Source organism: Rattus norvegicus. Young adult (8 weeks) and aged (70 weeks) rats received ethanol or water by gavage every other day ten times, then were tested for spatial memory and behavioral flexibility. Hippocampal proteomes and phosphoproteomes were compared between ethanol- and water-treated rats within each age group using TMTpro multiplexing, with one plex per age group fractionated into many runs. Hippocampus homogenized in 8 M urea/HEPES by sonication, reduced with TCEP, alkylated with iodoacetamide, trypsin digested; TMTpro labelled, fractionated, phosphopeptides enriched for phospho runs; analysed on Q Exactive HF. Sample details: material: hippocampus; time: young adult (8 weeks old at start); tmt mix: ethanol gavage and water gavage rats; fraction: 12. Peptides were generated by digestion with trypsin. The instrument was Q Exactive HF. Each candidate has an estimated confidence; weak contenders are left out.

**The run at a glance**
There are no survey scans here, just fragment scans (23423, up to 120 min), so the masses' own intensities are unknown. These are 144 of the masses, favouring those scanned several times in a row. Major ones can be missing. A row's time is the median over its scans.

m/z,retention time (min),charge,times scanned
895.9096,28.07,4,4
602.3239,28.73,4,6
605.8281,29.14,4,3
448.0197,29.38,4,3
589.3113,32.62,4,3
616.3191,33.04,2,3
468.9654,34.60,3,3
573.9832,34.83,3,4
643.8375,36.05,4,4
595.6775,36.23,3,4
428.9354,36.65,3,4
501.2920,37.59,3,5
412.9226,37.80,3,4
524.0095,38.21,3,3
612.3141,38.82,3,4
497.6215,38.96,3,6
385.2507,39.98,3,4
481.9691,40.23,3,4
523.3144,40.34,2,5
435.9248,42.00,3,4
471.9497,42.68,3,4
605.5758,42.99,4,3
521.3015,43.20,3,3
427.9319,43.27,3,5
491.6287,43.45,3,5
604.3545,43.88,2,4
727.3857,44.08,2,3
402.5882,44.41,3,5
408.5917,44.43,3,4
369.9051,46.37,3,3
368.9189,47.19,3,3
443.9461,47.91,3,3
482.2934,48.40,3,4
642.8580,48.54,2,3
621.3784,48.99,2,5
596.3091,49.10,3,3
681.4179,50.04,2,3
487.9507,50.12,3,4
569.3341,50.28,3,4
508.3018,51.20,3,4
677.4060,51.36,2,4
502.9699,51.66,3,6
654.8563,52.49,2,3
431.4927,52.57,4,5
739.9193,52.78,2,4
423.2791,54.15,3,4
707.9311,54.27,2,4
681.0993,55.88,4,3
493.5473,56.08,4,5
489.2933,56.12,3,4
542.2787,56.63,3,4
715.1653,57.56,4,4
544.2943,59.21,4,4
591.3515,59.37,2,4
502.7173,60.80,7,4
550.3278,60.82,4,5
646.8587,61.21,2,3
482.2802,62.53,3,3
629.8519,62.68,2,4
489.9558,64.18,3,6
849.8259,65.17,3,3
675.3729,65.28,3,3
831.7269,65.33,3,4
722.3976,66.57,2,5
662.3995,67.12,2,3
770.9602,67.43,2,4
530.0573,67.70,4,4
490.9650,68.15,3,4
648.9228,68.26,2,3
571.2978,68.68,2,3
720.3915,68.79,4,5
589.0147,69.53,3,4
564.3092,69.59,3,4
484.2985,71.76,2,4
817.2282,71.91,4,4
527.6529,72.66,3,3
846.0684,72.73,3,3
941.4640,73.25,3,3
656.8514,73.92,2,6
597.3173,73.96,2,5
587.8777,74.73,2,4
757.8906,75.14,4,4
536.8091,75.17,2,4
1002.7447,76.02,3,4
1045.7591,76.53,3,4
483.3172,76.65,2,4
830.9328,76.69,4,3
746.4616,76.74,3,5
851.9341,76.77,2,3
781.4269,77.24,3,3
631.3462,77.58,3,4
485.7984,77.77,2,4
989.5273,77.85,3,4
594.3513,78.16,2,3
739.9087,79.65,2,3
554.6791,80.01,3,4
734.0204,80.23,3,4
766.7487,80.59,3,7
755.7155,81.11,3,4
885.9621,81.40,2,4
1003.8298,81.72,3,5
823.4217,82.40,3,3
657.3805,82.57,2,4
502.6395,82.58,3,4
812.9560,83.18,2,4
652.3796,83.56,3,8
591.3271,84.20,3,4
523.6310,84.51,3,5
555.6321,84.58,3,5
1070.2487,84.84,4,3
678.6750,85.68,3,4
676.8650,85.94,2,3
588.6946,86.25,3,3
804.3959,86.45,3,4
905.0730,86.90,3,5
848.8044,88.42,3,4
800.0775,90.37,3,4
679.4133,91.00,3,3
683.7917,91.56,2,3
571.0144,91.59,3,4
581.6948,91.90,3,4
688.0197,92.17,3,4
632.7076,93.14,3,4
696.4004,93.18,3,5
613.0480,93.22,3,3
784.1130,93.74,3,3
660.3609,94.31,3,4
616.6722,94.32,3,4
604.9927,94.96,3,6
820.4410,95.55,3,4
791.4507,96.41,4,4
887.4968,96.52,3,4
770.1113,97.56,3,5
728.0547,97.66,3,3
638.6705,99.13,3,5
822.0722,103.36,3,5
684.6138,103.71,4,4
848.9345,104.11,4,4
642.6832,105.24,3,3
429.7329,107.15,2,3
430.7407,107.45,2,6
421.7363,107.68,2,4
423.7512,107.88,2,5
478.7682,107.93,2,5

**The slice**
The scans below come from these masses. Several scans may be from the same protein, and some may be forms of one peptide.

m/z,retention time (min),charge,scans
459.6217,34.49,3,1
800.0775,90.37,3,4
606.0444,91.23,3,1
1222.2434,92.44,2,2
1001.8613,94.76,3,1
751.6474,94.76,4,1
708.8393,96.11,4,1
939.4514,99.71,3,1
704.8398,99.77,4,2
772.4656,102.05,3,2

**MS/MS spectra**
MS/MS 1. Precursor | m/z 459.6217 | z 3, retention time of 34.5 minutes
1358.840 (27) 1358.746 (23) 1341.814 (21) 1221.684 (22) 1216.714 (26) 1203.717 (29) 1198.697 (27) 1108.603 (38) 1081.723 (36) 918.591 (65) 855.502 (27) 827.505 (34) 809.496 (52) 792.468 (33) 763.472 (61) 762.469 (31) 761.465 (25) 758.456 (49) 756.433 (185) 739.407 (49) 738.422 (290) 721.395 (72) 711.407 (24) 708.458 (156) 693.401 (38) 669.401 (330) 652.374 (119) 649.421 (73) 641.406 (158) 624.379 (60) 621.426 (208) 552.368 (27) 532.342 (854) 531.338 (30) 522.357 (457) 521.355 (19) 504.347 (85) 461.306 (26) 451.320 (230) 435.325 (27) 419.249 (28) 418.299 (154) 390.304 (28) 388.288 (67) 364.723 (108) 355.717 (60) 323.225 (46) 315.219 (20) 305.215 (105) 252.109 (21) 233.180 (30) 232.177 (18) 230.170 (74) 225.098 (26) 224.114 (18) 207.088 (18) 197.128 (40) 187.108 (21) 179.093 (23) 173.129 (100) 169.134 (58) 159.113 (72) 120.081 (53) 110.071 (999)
Leading candidate: (tmtpro)-LNHSVAK(tmtpro) (confidence 99%)
Protein: SNARE-associated protein Snapin (Snapin, P60192)
Identified fragments: 451.320 = y1, 522.357 = y2, 621.426 = y3, 708.458 = y4, 418.299 = b1, 532.342 = b2, 669.401 = b3, 756.433 = b4, 855.502 = b5, 827.505 = y5-H2O, 652.374 = b3-NH3, 738.422 = b4-H2O, 739.407 = b4-NH3, 419.249 = b5-H2O^2, 390.304 = a1, 504.347 = a2, 641.406 = a3, 159.113 = internal SV-CO, 187.108 = internal SV, 207.088 = internal HS-H2O, 224.114 = internal NH-CO, 225.098 = internal HS, 252.109 = internal NH, 110.071 = immonium H, 305.215 = cleaved tag

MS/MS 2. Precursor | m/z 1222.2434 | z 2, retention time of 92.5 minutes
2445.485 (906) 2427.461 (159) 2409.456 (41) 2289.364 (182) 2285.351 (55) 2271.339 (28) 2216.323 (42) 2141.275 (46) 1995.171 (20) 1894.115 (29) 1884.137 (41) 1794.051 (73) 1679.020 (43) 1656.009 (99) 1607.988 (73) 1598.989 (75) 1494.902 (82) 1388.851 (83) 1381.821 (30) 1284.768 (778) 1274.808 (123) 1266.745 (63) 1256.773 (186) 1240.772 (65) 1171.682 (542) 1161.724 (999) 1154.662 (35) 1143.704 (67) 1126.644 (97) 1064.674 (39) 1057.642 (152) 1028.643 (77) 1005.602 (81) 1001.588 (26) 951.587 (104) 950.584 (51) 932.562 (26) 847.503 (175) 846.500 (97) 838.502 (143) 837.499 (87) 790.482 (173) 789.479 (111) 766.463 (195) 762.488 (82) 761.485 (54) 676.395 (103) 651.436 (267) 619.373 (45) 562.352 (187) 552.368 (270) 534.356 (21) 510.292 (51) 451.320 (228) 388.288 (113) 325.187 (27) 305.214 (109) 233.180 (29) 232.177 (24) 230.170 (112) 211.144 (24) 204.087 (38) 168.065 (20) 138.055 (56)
Leading candidate: K(tmtpro)EGGLGPLNIPLLADVTK(tmtpro) (confidence 65%); or (tmtpro)-KEGGLGPLNIPLLADVTK(tmtpro) (confidence 35%)
These differ only in where the modification sits.
Protein: Peroxiredoxin-2 (Prdx2, P35704)
Identified fragments for the first candidate: 451.320 = y1, 552.368 = y2, 651.436 = y3, 766.463 = y4, 837.499 = y5, 950.584 = y6, 562.352 = b2, 619.373 = b3, 676.395 = b4, 789.479 = b5, 846.500 = b6, 1143.704 = y8-NH3, 1256.773 = y9-NH3, 1266.745 = b10-NH3, 534.356 = a2, 761.485 = a5, 325.187 = internal PLN, 510.292 = internal PLLAD, 305.214 = cleaved tag

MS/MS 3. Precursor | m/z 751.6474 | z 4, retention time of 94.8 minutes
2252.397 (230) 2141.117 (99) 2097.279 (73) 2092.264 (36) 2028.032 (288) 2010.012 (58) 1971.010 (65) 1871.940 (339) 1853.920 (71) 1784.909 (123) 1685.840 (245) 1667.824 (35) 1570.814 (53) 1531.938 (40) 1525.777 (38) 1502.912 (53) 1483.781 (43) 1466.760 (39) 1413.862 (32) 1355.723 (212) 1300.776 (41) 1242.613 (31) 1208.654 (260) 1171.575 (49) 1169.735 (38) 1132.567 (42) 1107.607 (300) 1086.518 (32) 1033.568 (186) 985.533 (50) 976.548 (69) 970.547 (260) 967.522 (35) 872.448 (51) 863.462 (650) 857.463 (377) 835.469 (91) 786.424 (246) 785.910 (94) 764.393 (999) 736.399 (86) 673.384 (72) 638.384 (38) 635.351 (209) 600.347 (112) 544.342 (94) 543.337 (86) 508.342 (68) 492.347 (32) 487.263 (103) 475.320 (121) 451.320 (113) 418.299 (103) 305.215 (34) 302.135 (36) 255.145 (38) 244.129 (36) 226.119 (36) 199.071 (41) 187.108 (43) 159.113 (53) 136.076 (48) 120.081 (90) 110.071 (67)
Leading candidate: (tmtpro)-LGC(cam)EVLGVSVDSQFTHLAWINTPR (confidence 99%)
Protein: Peroxiredoxin-2 (Prdx2, P35704)
Identified fragments: 487.263 = y4, 600.347 = y5, 786.424 = y6, 857.463 = y7, 970.547 = y8, 1107.607 = y9, 1208.654 = y10, 1355.723 = y11, 1483.781 = y12, 1570.814 = y13, 785.910 = y13^2, 1685.840 = y14, 1784.909 = y15, 1871.940 = y16, 1971.010 = y17, 2028.032 = y18, 2141.117 = y19, 418.299 = b1, 475.320 = b2, 635.351 = b3, 764.393 = b4, 863.462 = b5, 976.548 = b6, 1033.568 = b7, 255.145 = y2-NH3, 1466.760 = y12-NH3, 1667.824 = y14-H2O, 1853.920 = y16-H2O, 2010.012 = y18-H2O, 736.399 = a4, 835.469 = a5, 159.113 = internal VS-CO, 187.108 = internal VS, 226.119 = internal GVS-H2O, 244.129 = internal GVS, 302.135 = internal SVD, 110.071 = immonium H, 120.081 = immonium F, 305.215 = cleaved tag

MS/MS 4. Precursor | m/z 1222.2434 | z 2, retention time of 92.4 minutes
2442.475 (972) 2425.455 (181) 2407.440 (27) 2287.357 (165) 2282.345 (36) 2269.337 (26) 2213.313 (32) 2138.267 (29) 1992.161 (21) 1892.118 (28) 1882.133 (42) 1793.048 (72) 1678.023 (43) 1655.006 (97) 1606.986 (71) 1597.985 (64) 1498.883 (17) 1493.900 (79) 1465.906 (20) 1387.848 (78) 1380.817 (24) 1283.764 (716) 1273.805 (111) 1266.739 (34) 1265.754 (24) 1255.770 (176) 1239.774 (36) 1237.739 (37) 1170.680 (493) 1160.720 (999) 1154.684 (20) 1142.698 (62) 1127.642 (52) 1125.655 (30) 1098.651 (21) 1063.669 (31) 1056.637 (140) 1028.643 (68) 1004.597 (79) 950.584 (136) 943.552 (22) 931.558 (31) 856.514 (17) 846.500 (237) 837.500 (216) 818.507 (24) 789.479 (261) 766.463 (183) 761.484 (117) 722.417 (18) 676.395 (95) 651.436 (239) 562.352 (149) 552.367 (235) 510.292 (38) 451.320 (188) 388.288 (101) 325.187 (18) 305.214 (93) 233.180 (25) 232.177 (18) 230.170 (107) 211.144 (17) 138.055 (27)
Leading candidate: K(tmtpro)EGGLGPLNIPLLADVTK(tmtpro) (confidence 99%)
Protein: Peroxiredoxin-2 (Prdx2, P35704)
Identified fragments: 451.320 = y1, 552.367 = y2, 651.436 = y3, 766.463 = y4, 837.500 = y5, 950.584 = y6, 1063.669 = y7, 1160.720 = y8, 1273.805 = y9, 1387.848 = y10, 1597.985 = y12, 1655.006 = y13, 1882.133 = y16, 562.352 = b2, 676.395 = b4, 789.479 = b5, 846.500 = b6, 943.552 = b7, 1056.637 = b8, 1170.680 = b9, 1283.764 = b10, 1380.817 = b11, 1493.900 = b12, 1606.986 = b13, 1678.023 = b14, 1793.048 = b15, 1892.118 = b16, 1265.754 = b10-H2O, 1266.739 = b10-NH3, 761.484 = a5, 818.507 = a6, 1028.643 = a8, 1255.770 = a10, 1465.906 = a12, 211.144 = internal PL, 325.187 = internal PLN, 510.292 = internal PLLAD, 305.214 = cleaved tag

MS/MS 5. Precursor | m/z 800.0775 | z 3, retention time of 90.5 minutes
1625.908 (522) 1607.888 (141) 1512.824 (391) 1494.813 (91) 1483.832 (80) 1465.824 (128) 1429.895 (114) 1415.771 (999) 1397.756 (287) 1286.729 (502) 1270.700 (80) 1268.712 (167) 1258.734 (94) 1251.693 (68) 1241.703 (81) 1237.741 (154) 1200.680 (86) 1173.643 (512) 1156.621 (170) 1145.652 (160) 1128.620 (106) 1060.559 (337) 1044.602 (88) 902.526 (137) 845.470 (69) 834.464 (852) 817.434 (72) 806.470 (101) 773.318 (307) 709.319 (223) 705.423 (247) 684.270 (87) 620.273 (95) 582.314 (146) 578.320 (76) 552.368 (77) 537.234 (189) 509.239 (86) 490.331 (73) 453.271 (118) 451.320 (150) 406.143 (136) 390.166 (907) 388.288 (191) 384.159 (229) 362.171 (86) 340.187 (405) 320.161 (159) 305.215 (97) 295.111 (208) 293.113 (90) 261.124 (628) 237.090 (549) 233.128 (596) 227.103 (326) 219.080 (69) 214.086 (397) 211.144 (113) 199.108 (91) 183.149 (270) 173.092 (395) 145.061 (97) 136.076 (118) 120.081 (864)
Leading candidate: TNGK(tmtpro)EPELLEPIPYEFM(ox)A (confidence 99%)
Protein: Large ribosomal subunit protein eL21 (Rpl21, P20280)
Identified fragments: 237.090 = y2, 384.159 = y3, 773.318 = y6, 705.423 = b4, 834.464 = b5, 1060.559 = b7, 1173.643 = b8, 1286.729 = b9, 1415.771 = b10, 1512.824 = b11, 1625.908 = b12, 173.092 = y2-CH4SO, 219.080 = y2-H2O, 320.161 = y3-CH4SO, 709.319 = y6-CH4SO, 817.434 = b5-NH3, 1156.621 = b8-NH3, 578.320 = b8-H2O^2, 1268.712 = b9-H2O, 1397.756 = b10-H2O, 1494.813 = b11-H2O, 1607.888 = b12-H2O, 806.470 = a5, 1145.652 = a8, 1258.734 = a9, 183.149 = internal PI-CO, 199.108 = internal EP-CO, 211.144 = internal PI, 227.103 = internal EP, 233.128 = internal PY-CO, 261.124 = internal PY, 293.113 = internal YE, 295.111 = internal FM(ox), 340.187 = internal PEL, 390.166 = internal PYE, 453.271 = internal PELL, 490.331 = internal GK(tmtpro), 537.234 = internal PYEF, 582.314 = internal PELLE, 684.270 = internal PYEFM(ox), 120.081 = immonium F, 136.076 = immonium Y, 305.215 = cleaved tag

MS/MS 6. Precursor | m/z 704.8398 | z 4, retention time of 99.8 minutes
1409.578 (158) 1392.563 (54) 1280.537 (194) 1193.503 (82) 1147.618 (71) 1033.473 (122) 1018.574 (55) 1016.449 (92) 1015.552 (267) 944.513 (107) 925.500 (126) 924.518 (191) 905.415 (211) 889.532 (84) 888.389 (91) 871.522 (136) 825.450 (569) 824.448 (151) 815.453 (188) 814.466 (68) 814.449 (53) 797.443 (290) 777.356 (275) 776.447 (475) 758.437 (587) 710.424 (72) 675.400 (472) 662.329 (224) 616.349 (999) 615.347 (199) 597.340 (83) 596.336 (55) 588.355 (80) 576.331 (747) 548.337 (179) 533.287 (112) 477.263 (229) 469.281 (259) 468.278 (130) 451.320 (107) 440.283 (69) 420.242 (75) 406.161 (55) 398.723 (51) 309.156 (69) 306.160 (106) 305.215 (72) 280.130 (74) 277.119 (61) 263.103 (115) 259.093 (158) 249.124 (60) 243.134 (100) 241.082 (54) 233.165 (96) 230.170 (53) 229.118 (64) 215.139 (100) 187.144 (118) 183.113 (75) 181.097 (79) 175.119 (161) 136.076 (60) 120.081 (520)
Leading candidate: (tmtpro)-DGVVTIEEFIESC(cam)QQDENIMR (confidence 99%)
Protein: A-type potassium channel modulatory protein KCNIP2 (Kcnip2, Q9JM59)
Identified fragments: 175.119 = y1, 306.160 = y2, 533.287 = y4, 662.329 = y5, 777.356 = y6, 905.415 = y7, 1033.473 = y8, 1193.503 = y9, 1280.537 = y10, 1409.578 = y11, 420.242 = b1, 477.263 = b2, 576.331 = b3, 675.400 = b4, 776.447 = b5, 889.532 = b6, 1018.574 = b7, 1147.618 = b8, 888.389 = y7-NH3, 1016.449 = y8-NH3, 1392.563 = y11-NH3, 758.437 = b5-H2O, 871.522 = b6-H2O, 548.337 = a3, 187.144 = internal TI-CO, 215.139 = internal TI, 241.082 = internal EE-H2O, 243.134 = internal IE, 249.124 = internal EF-CO, 259.093 = internal EE, 277.119 = internal EF, 406.161 = internal EEF, 120.081 = immonium F, 305.215 = cleaved tag

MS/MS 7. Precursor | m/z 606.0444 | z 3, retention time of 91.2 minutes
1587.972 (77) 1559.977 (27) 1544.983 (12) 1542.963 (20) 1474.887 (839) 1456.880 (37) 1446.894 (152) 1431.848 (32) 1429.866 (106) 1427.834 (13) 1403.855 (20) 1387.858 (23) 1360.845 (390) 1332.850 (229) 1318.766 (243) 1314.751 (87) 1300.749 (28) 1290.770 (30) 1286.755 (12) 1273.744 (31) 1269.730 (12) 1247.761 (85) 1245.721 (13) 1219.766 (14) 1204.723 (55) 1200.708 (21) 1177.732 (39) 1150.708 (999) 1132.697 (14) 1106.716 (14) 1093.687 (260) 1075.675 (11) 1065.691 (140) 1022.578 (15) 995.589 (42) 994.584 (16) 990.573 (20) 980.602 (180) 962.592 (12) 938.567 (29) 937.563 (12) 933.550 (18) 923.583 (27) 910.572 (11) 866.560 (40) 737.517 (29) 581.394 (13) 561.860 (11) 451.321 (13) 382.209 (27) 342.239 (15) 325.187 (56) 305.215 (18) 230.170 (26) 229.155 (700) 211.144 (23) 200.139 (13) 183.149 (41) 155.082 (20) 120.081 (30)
Leading candidate: (tmtpro)-K(tmtpro)EGGLGPLNIPL (confidence 99%)
Protein: Peroxiredoxin-2 (Prdx2, P35704)
Identified fragments: 229.155 = y2, 342.239 = y3, 737.517 = b1, 866.560 = b2, 923.583 = b3, 980.602 = b4, 1093.687 = b5, 1150.708 = b6, 1247.761 = b7, 1360.845 = b8, 1474.887 = b9, 1587.972 = b10, 211.144 = y2-H2O, 962.592 = b4-H2O, 1075.675 = b5-H2O, 1132.697 = b6-H2O, 1456.880 = b9-H2O, 1065.691 = a5, 1219.766 = a7, 1332.850 = a8, 1446.894 = a9, 1559.977 = a10, 155.082 = internal GP, 325.187 = internal PLN, 382.209 = internal GPLN, 305.215 = cleaved tag

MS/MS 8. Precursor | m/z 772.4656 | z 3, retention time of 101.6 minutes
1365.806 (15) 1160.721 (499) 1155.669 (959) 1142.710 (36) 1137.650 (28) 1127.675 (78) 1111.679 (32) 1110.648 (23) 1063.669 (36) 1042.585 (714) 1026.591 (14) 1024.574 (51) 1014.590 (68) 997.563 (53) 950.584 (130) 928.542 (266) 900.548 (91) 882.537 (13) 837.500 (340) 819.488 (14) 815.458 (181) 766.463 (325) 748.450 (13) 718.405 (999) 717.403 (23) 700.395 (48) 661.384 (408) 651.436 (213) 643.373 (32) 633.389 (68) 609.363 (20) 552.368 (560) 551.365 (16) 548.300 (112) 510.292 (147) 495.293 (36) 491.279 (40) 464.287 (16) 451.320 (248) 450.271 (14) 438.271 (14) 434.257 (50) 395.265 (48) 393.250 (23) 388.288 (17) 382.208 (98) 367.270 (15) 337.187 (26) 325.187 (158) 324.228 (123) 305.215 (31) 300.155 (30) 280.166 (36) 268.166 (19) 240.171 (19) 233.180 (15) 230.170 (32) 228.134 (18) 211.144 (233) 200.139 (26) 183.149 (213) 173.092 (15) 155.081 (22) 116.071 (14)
Against scan 4, the neutral mass is about 128.10 Da lighter. Recurring here: that scan's y1, y2, y3, y4, y5, y6, y7 and y8. Shifted by that mass: that scan's b2 to 434.257 (b1 here), b4 to 548.300 (b3 here), b5 to 661.384 (b4 here), b6 to 718.405 (b5 here), b7 to 815.458 (b6 here).
Leading candidate: (tmtpro)-EGGLGPLNIPLLADVTK(tmtpro) (confidence 99%)
Protein: Peroxiredoxin-2 (Prdx2, P35704)
Identified fragments: 451.320 = y1, 552.368 = y2, 651.436 = y3, 766.463 = y4, 837.500 = y5, 950.584 = y6, 1063.669 = y7, 1160.721 = y8, 434.257 = b1, 491.279 = b2, 548.300 = b3, 661.384 = b4, 718.405 = b5, 815.458 = b6, 928.542 = b7, 1042.585 = b8, 1155.669 = b9, 1365.806 = b11, 748.450 = y4-H2O, 819.488 = y5-H2O, 1142.710 = y8-H2O, 643.373 = b4-H2O, 700.395 = b5-H2O, 1024.574 = b8-H2O, 1137.650 = b9-H2O, 633.389 = a4, 900.548 = a7, 1014.590 = a8, 1127.675 = a9, 155.081 = internal GP, 183.149 = internal PL-CO, 200.139 = internal LN-CO, 211.144 = internal PL, 228.134 = internal LN, 268.166 = internal LGP, 300.155 = internal LAD, 324.228 = internal IPL, 325.187 = internal PLN, 382.208 = internal GPLN, 395.265 = internal PLLA, 438.271 = internal PLNI, 510.292 = internal PLLAD, 609.363 = internal PLLADV, 305.215 = cleaved tag

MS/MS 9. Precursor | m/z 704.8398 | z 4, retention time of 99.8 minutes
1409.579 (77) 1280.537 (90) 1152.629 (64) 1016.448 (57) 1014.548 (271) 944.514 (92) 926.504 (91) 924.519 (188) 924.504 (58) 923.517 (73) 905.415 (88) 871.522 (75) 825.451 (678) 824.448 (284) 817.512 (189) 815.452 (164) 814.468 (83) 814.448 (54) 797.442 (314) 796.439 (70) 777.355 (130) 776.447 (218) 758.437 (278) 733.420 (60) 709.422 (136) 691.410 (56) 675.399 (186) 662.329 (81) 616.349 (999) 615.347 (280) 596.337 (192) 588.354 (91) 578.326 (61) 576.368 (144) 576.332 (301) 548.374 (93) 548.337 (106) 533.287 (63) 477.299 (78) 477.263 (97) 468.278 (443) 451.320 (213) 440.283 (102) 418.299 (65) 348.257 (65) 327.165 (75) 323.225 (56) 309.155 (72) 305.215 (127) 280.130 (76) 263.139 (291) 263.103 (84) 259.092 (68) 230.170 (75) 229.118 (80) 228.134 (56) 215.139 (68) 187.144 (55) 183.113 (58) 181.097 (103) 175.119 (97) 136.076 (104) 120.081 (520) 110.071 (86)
The same precursor as scan 6 and at about the same time. Shared peaks include scan 6's b5, y1, y4, y5, y6, y7, y10 and y11.
Leading candidate: (tmtpro)-DGVVTIEEFIESC(cam)QQDENIMR (confidence 99%)
Protein: A-type potassium channel modulatory protein KCNIP2 (Kcnip2, Q9JM59)
Identified fragments: 175.119 = y1, 533.287 = y4, 662.329 = y5, 777.355 = y6, 905.415 = y7, 1280.537 = y10, 1409.579 = y11, 477.263 = b2, 576.332 = b3, 675.399 = b4, 776.447 = b5, 1016.448 = y8-NH3, 758.437 = b5-H2O, 871.522 = b6-H2O, 548.337 = a3, 120.081 = immonium F, 305.215 = cleaved tag

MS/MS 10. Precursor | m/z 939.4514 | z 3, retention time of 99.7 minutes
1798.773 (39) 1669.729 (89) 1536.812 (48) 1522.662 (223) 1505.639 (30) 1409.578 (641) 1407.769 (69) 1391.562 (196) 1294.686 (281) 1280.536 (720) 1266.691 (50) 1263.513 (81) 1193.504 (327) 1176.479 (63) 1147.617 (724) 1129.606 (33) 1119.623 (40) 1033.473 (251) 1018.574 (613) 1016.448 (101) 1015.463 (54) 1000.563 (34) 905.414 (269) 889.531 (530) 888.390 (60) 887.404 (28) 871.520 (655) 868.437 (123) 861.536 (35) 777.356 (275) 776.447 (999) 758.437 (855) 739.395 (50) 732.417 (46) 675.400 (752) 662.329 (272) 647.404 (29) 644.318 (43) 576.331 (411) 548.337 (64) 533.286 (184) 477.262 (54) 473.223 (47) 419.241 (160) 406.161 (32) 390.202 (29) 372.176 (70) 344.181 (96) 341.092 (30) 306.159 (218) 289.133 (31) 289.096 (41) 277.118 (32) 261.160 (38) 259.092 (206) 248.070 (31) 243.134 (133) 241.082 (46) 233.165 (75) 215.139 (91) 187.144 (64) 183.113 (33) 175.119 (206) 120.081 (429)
Same neutral mass as scan 6, in a different charge state and at about the same time. Shared peaks include that scan's y4, y5, y6, y7, y8, y9, y10 and y11.
Leading candidate: (tmtpro)-DGVVTIEEFIESC(cam)QQDENIMR (confidence 99%)
Protein: A-type potassium channel modulatory protein KCNIP2 (Kcnip2, Q9JM59)
Identified fragments: 175.119 = y1, 306.159 = y2, 419.241 = y3, 533.286 = y4, 662.329 = y5, 777.356 = y6, 905.414 = y7, 1033.473 = y8, 1193.504 = y9, 1280.536 = y10, 1409.578 = y11, 1522.662 = y12, 1669.729 = y13, 1798.773 = y14, 477.262 = b2, 576.331 = b3, 675.400 = b4, 776.447 = b5, 889.531 = b6, 1018.574 = b7, 1147.617 = b8, 1294.686 = b9, 1407.769 = b10, 1536.812 = b11, 289.133 = y2-NH3, 644.318 = y5-H2O, 887.404 = y7-H2O, 888.390 = y7-NH3, 1015.463 = y8-H2O, 1016.448 = y8-NH3, 1176.479 = y9-NH3, 1263.513 = y10-NH3, 1391.562 = y11-H2O, 1505.639 = y12-NH3, 758.437 = b5-H2O, 871.520 = b6-H2O, 1000.563 = b7-H2O, 1129.606 = b8-H2O, 548.337 = a3, 647.404 = a4, 861.536 = a6, 1119.623 = a8, 1266.691 = a9, 187.144 = internal TI-CO, 215.139 = internal TI, 233.165 = internal FI-CO, 241.082 = internal EE-H2O, 243.134 = internal IE, 248.070 = internal SC(cam), 259.092 = internal EE, 261.160 = internal FI, 277.118 = internal EF, 289.096 = internal C(cam)Q, 344.181 = internal TIE, 372.176 = internal IEE, 390.202 = internal EFI, 406.161 = internal EEF, 473.223 = internal TIEE, 120.081 = immonium F

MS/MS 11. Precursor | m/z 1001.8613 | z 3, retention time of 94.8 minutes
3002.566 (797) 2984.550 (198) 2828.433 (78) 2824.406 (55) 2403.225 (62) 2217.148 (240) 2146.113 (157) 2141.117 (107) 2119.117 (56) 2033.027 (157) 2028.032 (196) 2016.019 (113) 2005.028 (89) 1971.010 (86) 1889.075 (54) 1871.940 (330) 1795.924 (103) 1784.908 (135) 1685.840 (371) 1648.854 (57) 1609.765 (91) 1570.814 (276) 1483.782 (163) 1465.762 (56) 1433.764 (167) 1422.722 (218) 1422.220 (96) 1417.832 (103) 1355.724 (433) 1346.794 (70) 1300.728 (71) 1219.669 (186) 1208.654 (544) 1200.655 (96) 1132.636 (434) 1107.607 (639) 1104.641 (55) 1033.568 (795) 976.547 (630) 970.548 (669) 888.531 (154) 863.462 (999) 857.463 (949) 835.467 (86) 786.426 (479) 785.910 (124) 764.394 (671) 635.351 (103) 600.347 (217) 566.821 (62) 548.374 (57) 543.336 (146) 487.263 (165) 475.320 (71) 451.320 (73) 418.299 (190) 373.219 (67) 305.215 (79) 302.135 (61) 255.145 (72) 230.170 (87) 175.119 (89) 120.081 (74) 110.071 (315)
The same neutral mass as scan 3, in a different charge state and at about the same time. Recurring here: that scan's y13, y13^2, y14, y15, y16, y17, y18 and y19.
Leading candidate: (tmtpro)-LGC(cam)EVLGVSVDSQFTHLAWINTPR (confidence 99%)
Protein: Peroxiredoxin-2 (Prdx2, P35704)
Identified fragments: 175.119 = y1, 373.219 = y3, 487.263 = y4, 600.347 = y5, 786.426 = y6, 857.463 = y7, 970.548 = y8, 1107.607 = y9, 1208.654 = y10, 1355.724 = y11, 1483.782 = y12, 1570.814 = y13, 785.910 = y13^2, 1685.840 = y14, 1784.908 = y15, 1871.940 = y16, 1971.010 = y17, 2028.032 = y18, 2141.117 = y19, 418.299 = b1, 475.320 = b2, 635.351 = b3, 764.394 = b4, 863.462 = b5, 976.547 = b6, 1033.568 = b7, 1132.636 = b8, 1219.669 = b9, 1433.764 = b11, 1648.854 = b13, 1795.924 = b14, 255.145 = y2-NH3, 1465.762 = y12-H2O, 1300.728 = b10-H2O, 2016.019 = b16-H2O, 835.467 = a5, 1104.641 = a8, 302.135 = internal SVD, 110.071 = immonium H, 120.081 = immonium F, 305.215 = cleaved tag

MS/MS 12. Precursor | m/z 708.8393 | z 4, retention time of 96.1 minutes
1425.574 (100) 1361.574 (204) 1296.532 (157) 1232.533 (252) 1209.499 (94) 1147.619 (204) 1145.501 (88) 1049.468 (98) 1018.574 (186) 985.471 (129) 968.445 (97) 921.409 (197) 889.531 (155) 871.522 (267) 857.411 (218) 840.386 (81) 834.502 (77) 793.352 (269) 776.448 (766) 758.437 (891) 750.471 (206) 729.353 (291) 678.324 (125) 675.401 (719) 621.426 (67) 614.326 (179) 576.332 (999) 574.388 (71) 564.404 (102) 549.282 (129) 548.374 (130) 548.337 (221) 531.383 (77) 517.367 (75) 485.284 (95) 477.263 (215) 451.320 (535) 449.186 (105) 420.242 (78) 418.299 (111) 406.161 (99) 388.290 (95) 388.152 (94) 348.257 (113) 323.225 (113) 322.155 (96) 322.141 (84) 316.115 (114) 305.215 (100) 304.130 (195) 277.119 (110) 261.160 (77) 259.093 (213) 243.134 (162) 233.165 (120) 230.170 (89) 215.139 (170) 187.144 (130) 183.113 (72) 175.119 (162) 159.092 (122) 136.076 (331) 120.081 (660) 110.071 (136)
Against scan 10, the neutral mass is about 16.00 Da heavier. The peaks in common include scan 10's b2, b3, b4, b5, b6, b7, b8 and y1. Shifted by that mass: scan 10's y2 to 322.155, y4 to 549.282, y5 to 678.324, y6 to 793.352, y7 to 921.409.
Leading candidate: (tmtpro)-DGVVTIEEFIESC(cam)QQDENIM(ox)R (confidence 99%)
Protein: A-type potassium channel modulatory protein KCNIP2 (Kcnip2, Q9JM59)
Identified fragments: 175.119 = y1, 322.155 = y2, 549.282 = y4, 678.324 = y5, 793.352 = y6, 921.409 = y7, 1049.468 = y8, 1209.499 = y9, 1296.532 = y10, 1425.574 = y11, 420.242 = b1, 477.263 = b2, 576.332 = b3, 675.401 = b4, 776.448 = b5, 889.531 = b6, 1018.574 = b7, 1147.619 = b8, 485.284 = y4-CH4SO, 614.326 = y5-CH4SO, 729.353 = y6-CH4SO, 857.411 = y7-CH4SO, 985.471 = y8-CH4SO, 1145.501 = y9-CH4SO, 1232.533 = y10-CH4SO, 1361.574 = y11-CH4SO, 758.437 = b5-H2O, 871.522 = b6-H2O, 548.337 = a3, 187.144 = internal TI-CO, 215.139 = internal TI, 233.165 = internal FI-CO, 243.134 = internal IE, 259.093 = internal EE, 261.160 = internal FI, 277.119 = internal EF, 388.152 = internal EEF-H2O, 406.161 = internal EEF, 120.081 = immonium F, 305.215 = cleaved tag

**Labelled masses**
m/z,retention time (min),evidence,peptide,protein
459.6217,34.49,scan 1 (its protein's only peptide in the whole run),(tmtpro)-LNHSVAK(tmtpro),Snapin (rests on one peptide)
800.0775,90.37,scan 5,TNGK(tmtpro)EPELLEPIPYEFM(ox)A,Rpl21
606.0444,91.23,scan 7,(tmtpro)-K(tmtpro)EGGLGPLNIPL,Prdx2
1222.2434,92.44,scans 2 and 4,K(tmtpro)EGGLGPLNIPLLADVTK(tmtpro),Prdx2
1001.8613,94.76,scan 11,(tmtpro)-LGC(cam)EVLGVSVDSQFTHLAWINTPR,Prdx2
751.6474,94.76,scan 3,(tmtpro)-LGC(cam)EVLGVSVDSQFTHLAWINTPR,Prdx2
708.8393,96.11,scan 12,(tmtpro)-DGVVTIEEFIESC(cam)QQDENIM(ox)R,Kcnip2
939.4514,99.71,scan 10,(tmtpro)-DGVVTIEEFIESC(cam)QQDENIMR,Kcnip2
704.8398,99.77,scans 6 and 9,(tmtpro)-DGVVTIEEFIESC(cam)QQDENIMR,Kcnip2
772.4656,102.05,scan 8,(tmtpro)-EGGLGPLNIPLLADVTK(tmtpro),Prdx2

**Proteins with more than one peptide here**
- Scans 2, 3, 4, 7, 8 and 11: 4 peptides of Peroxiredoxin-2 (Prdx2, P35704). These scans cover residues 68-109 of its 198 residues.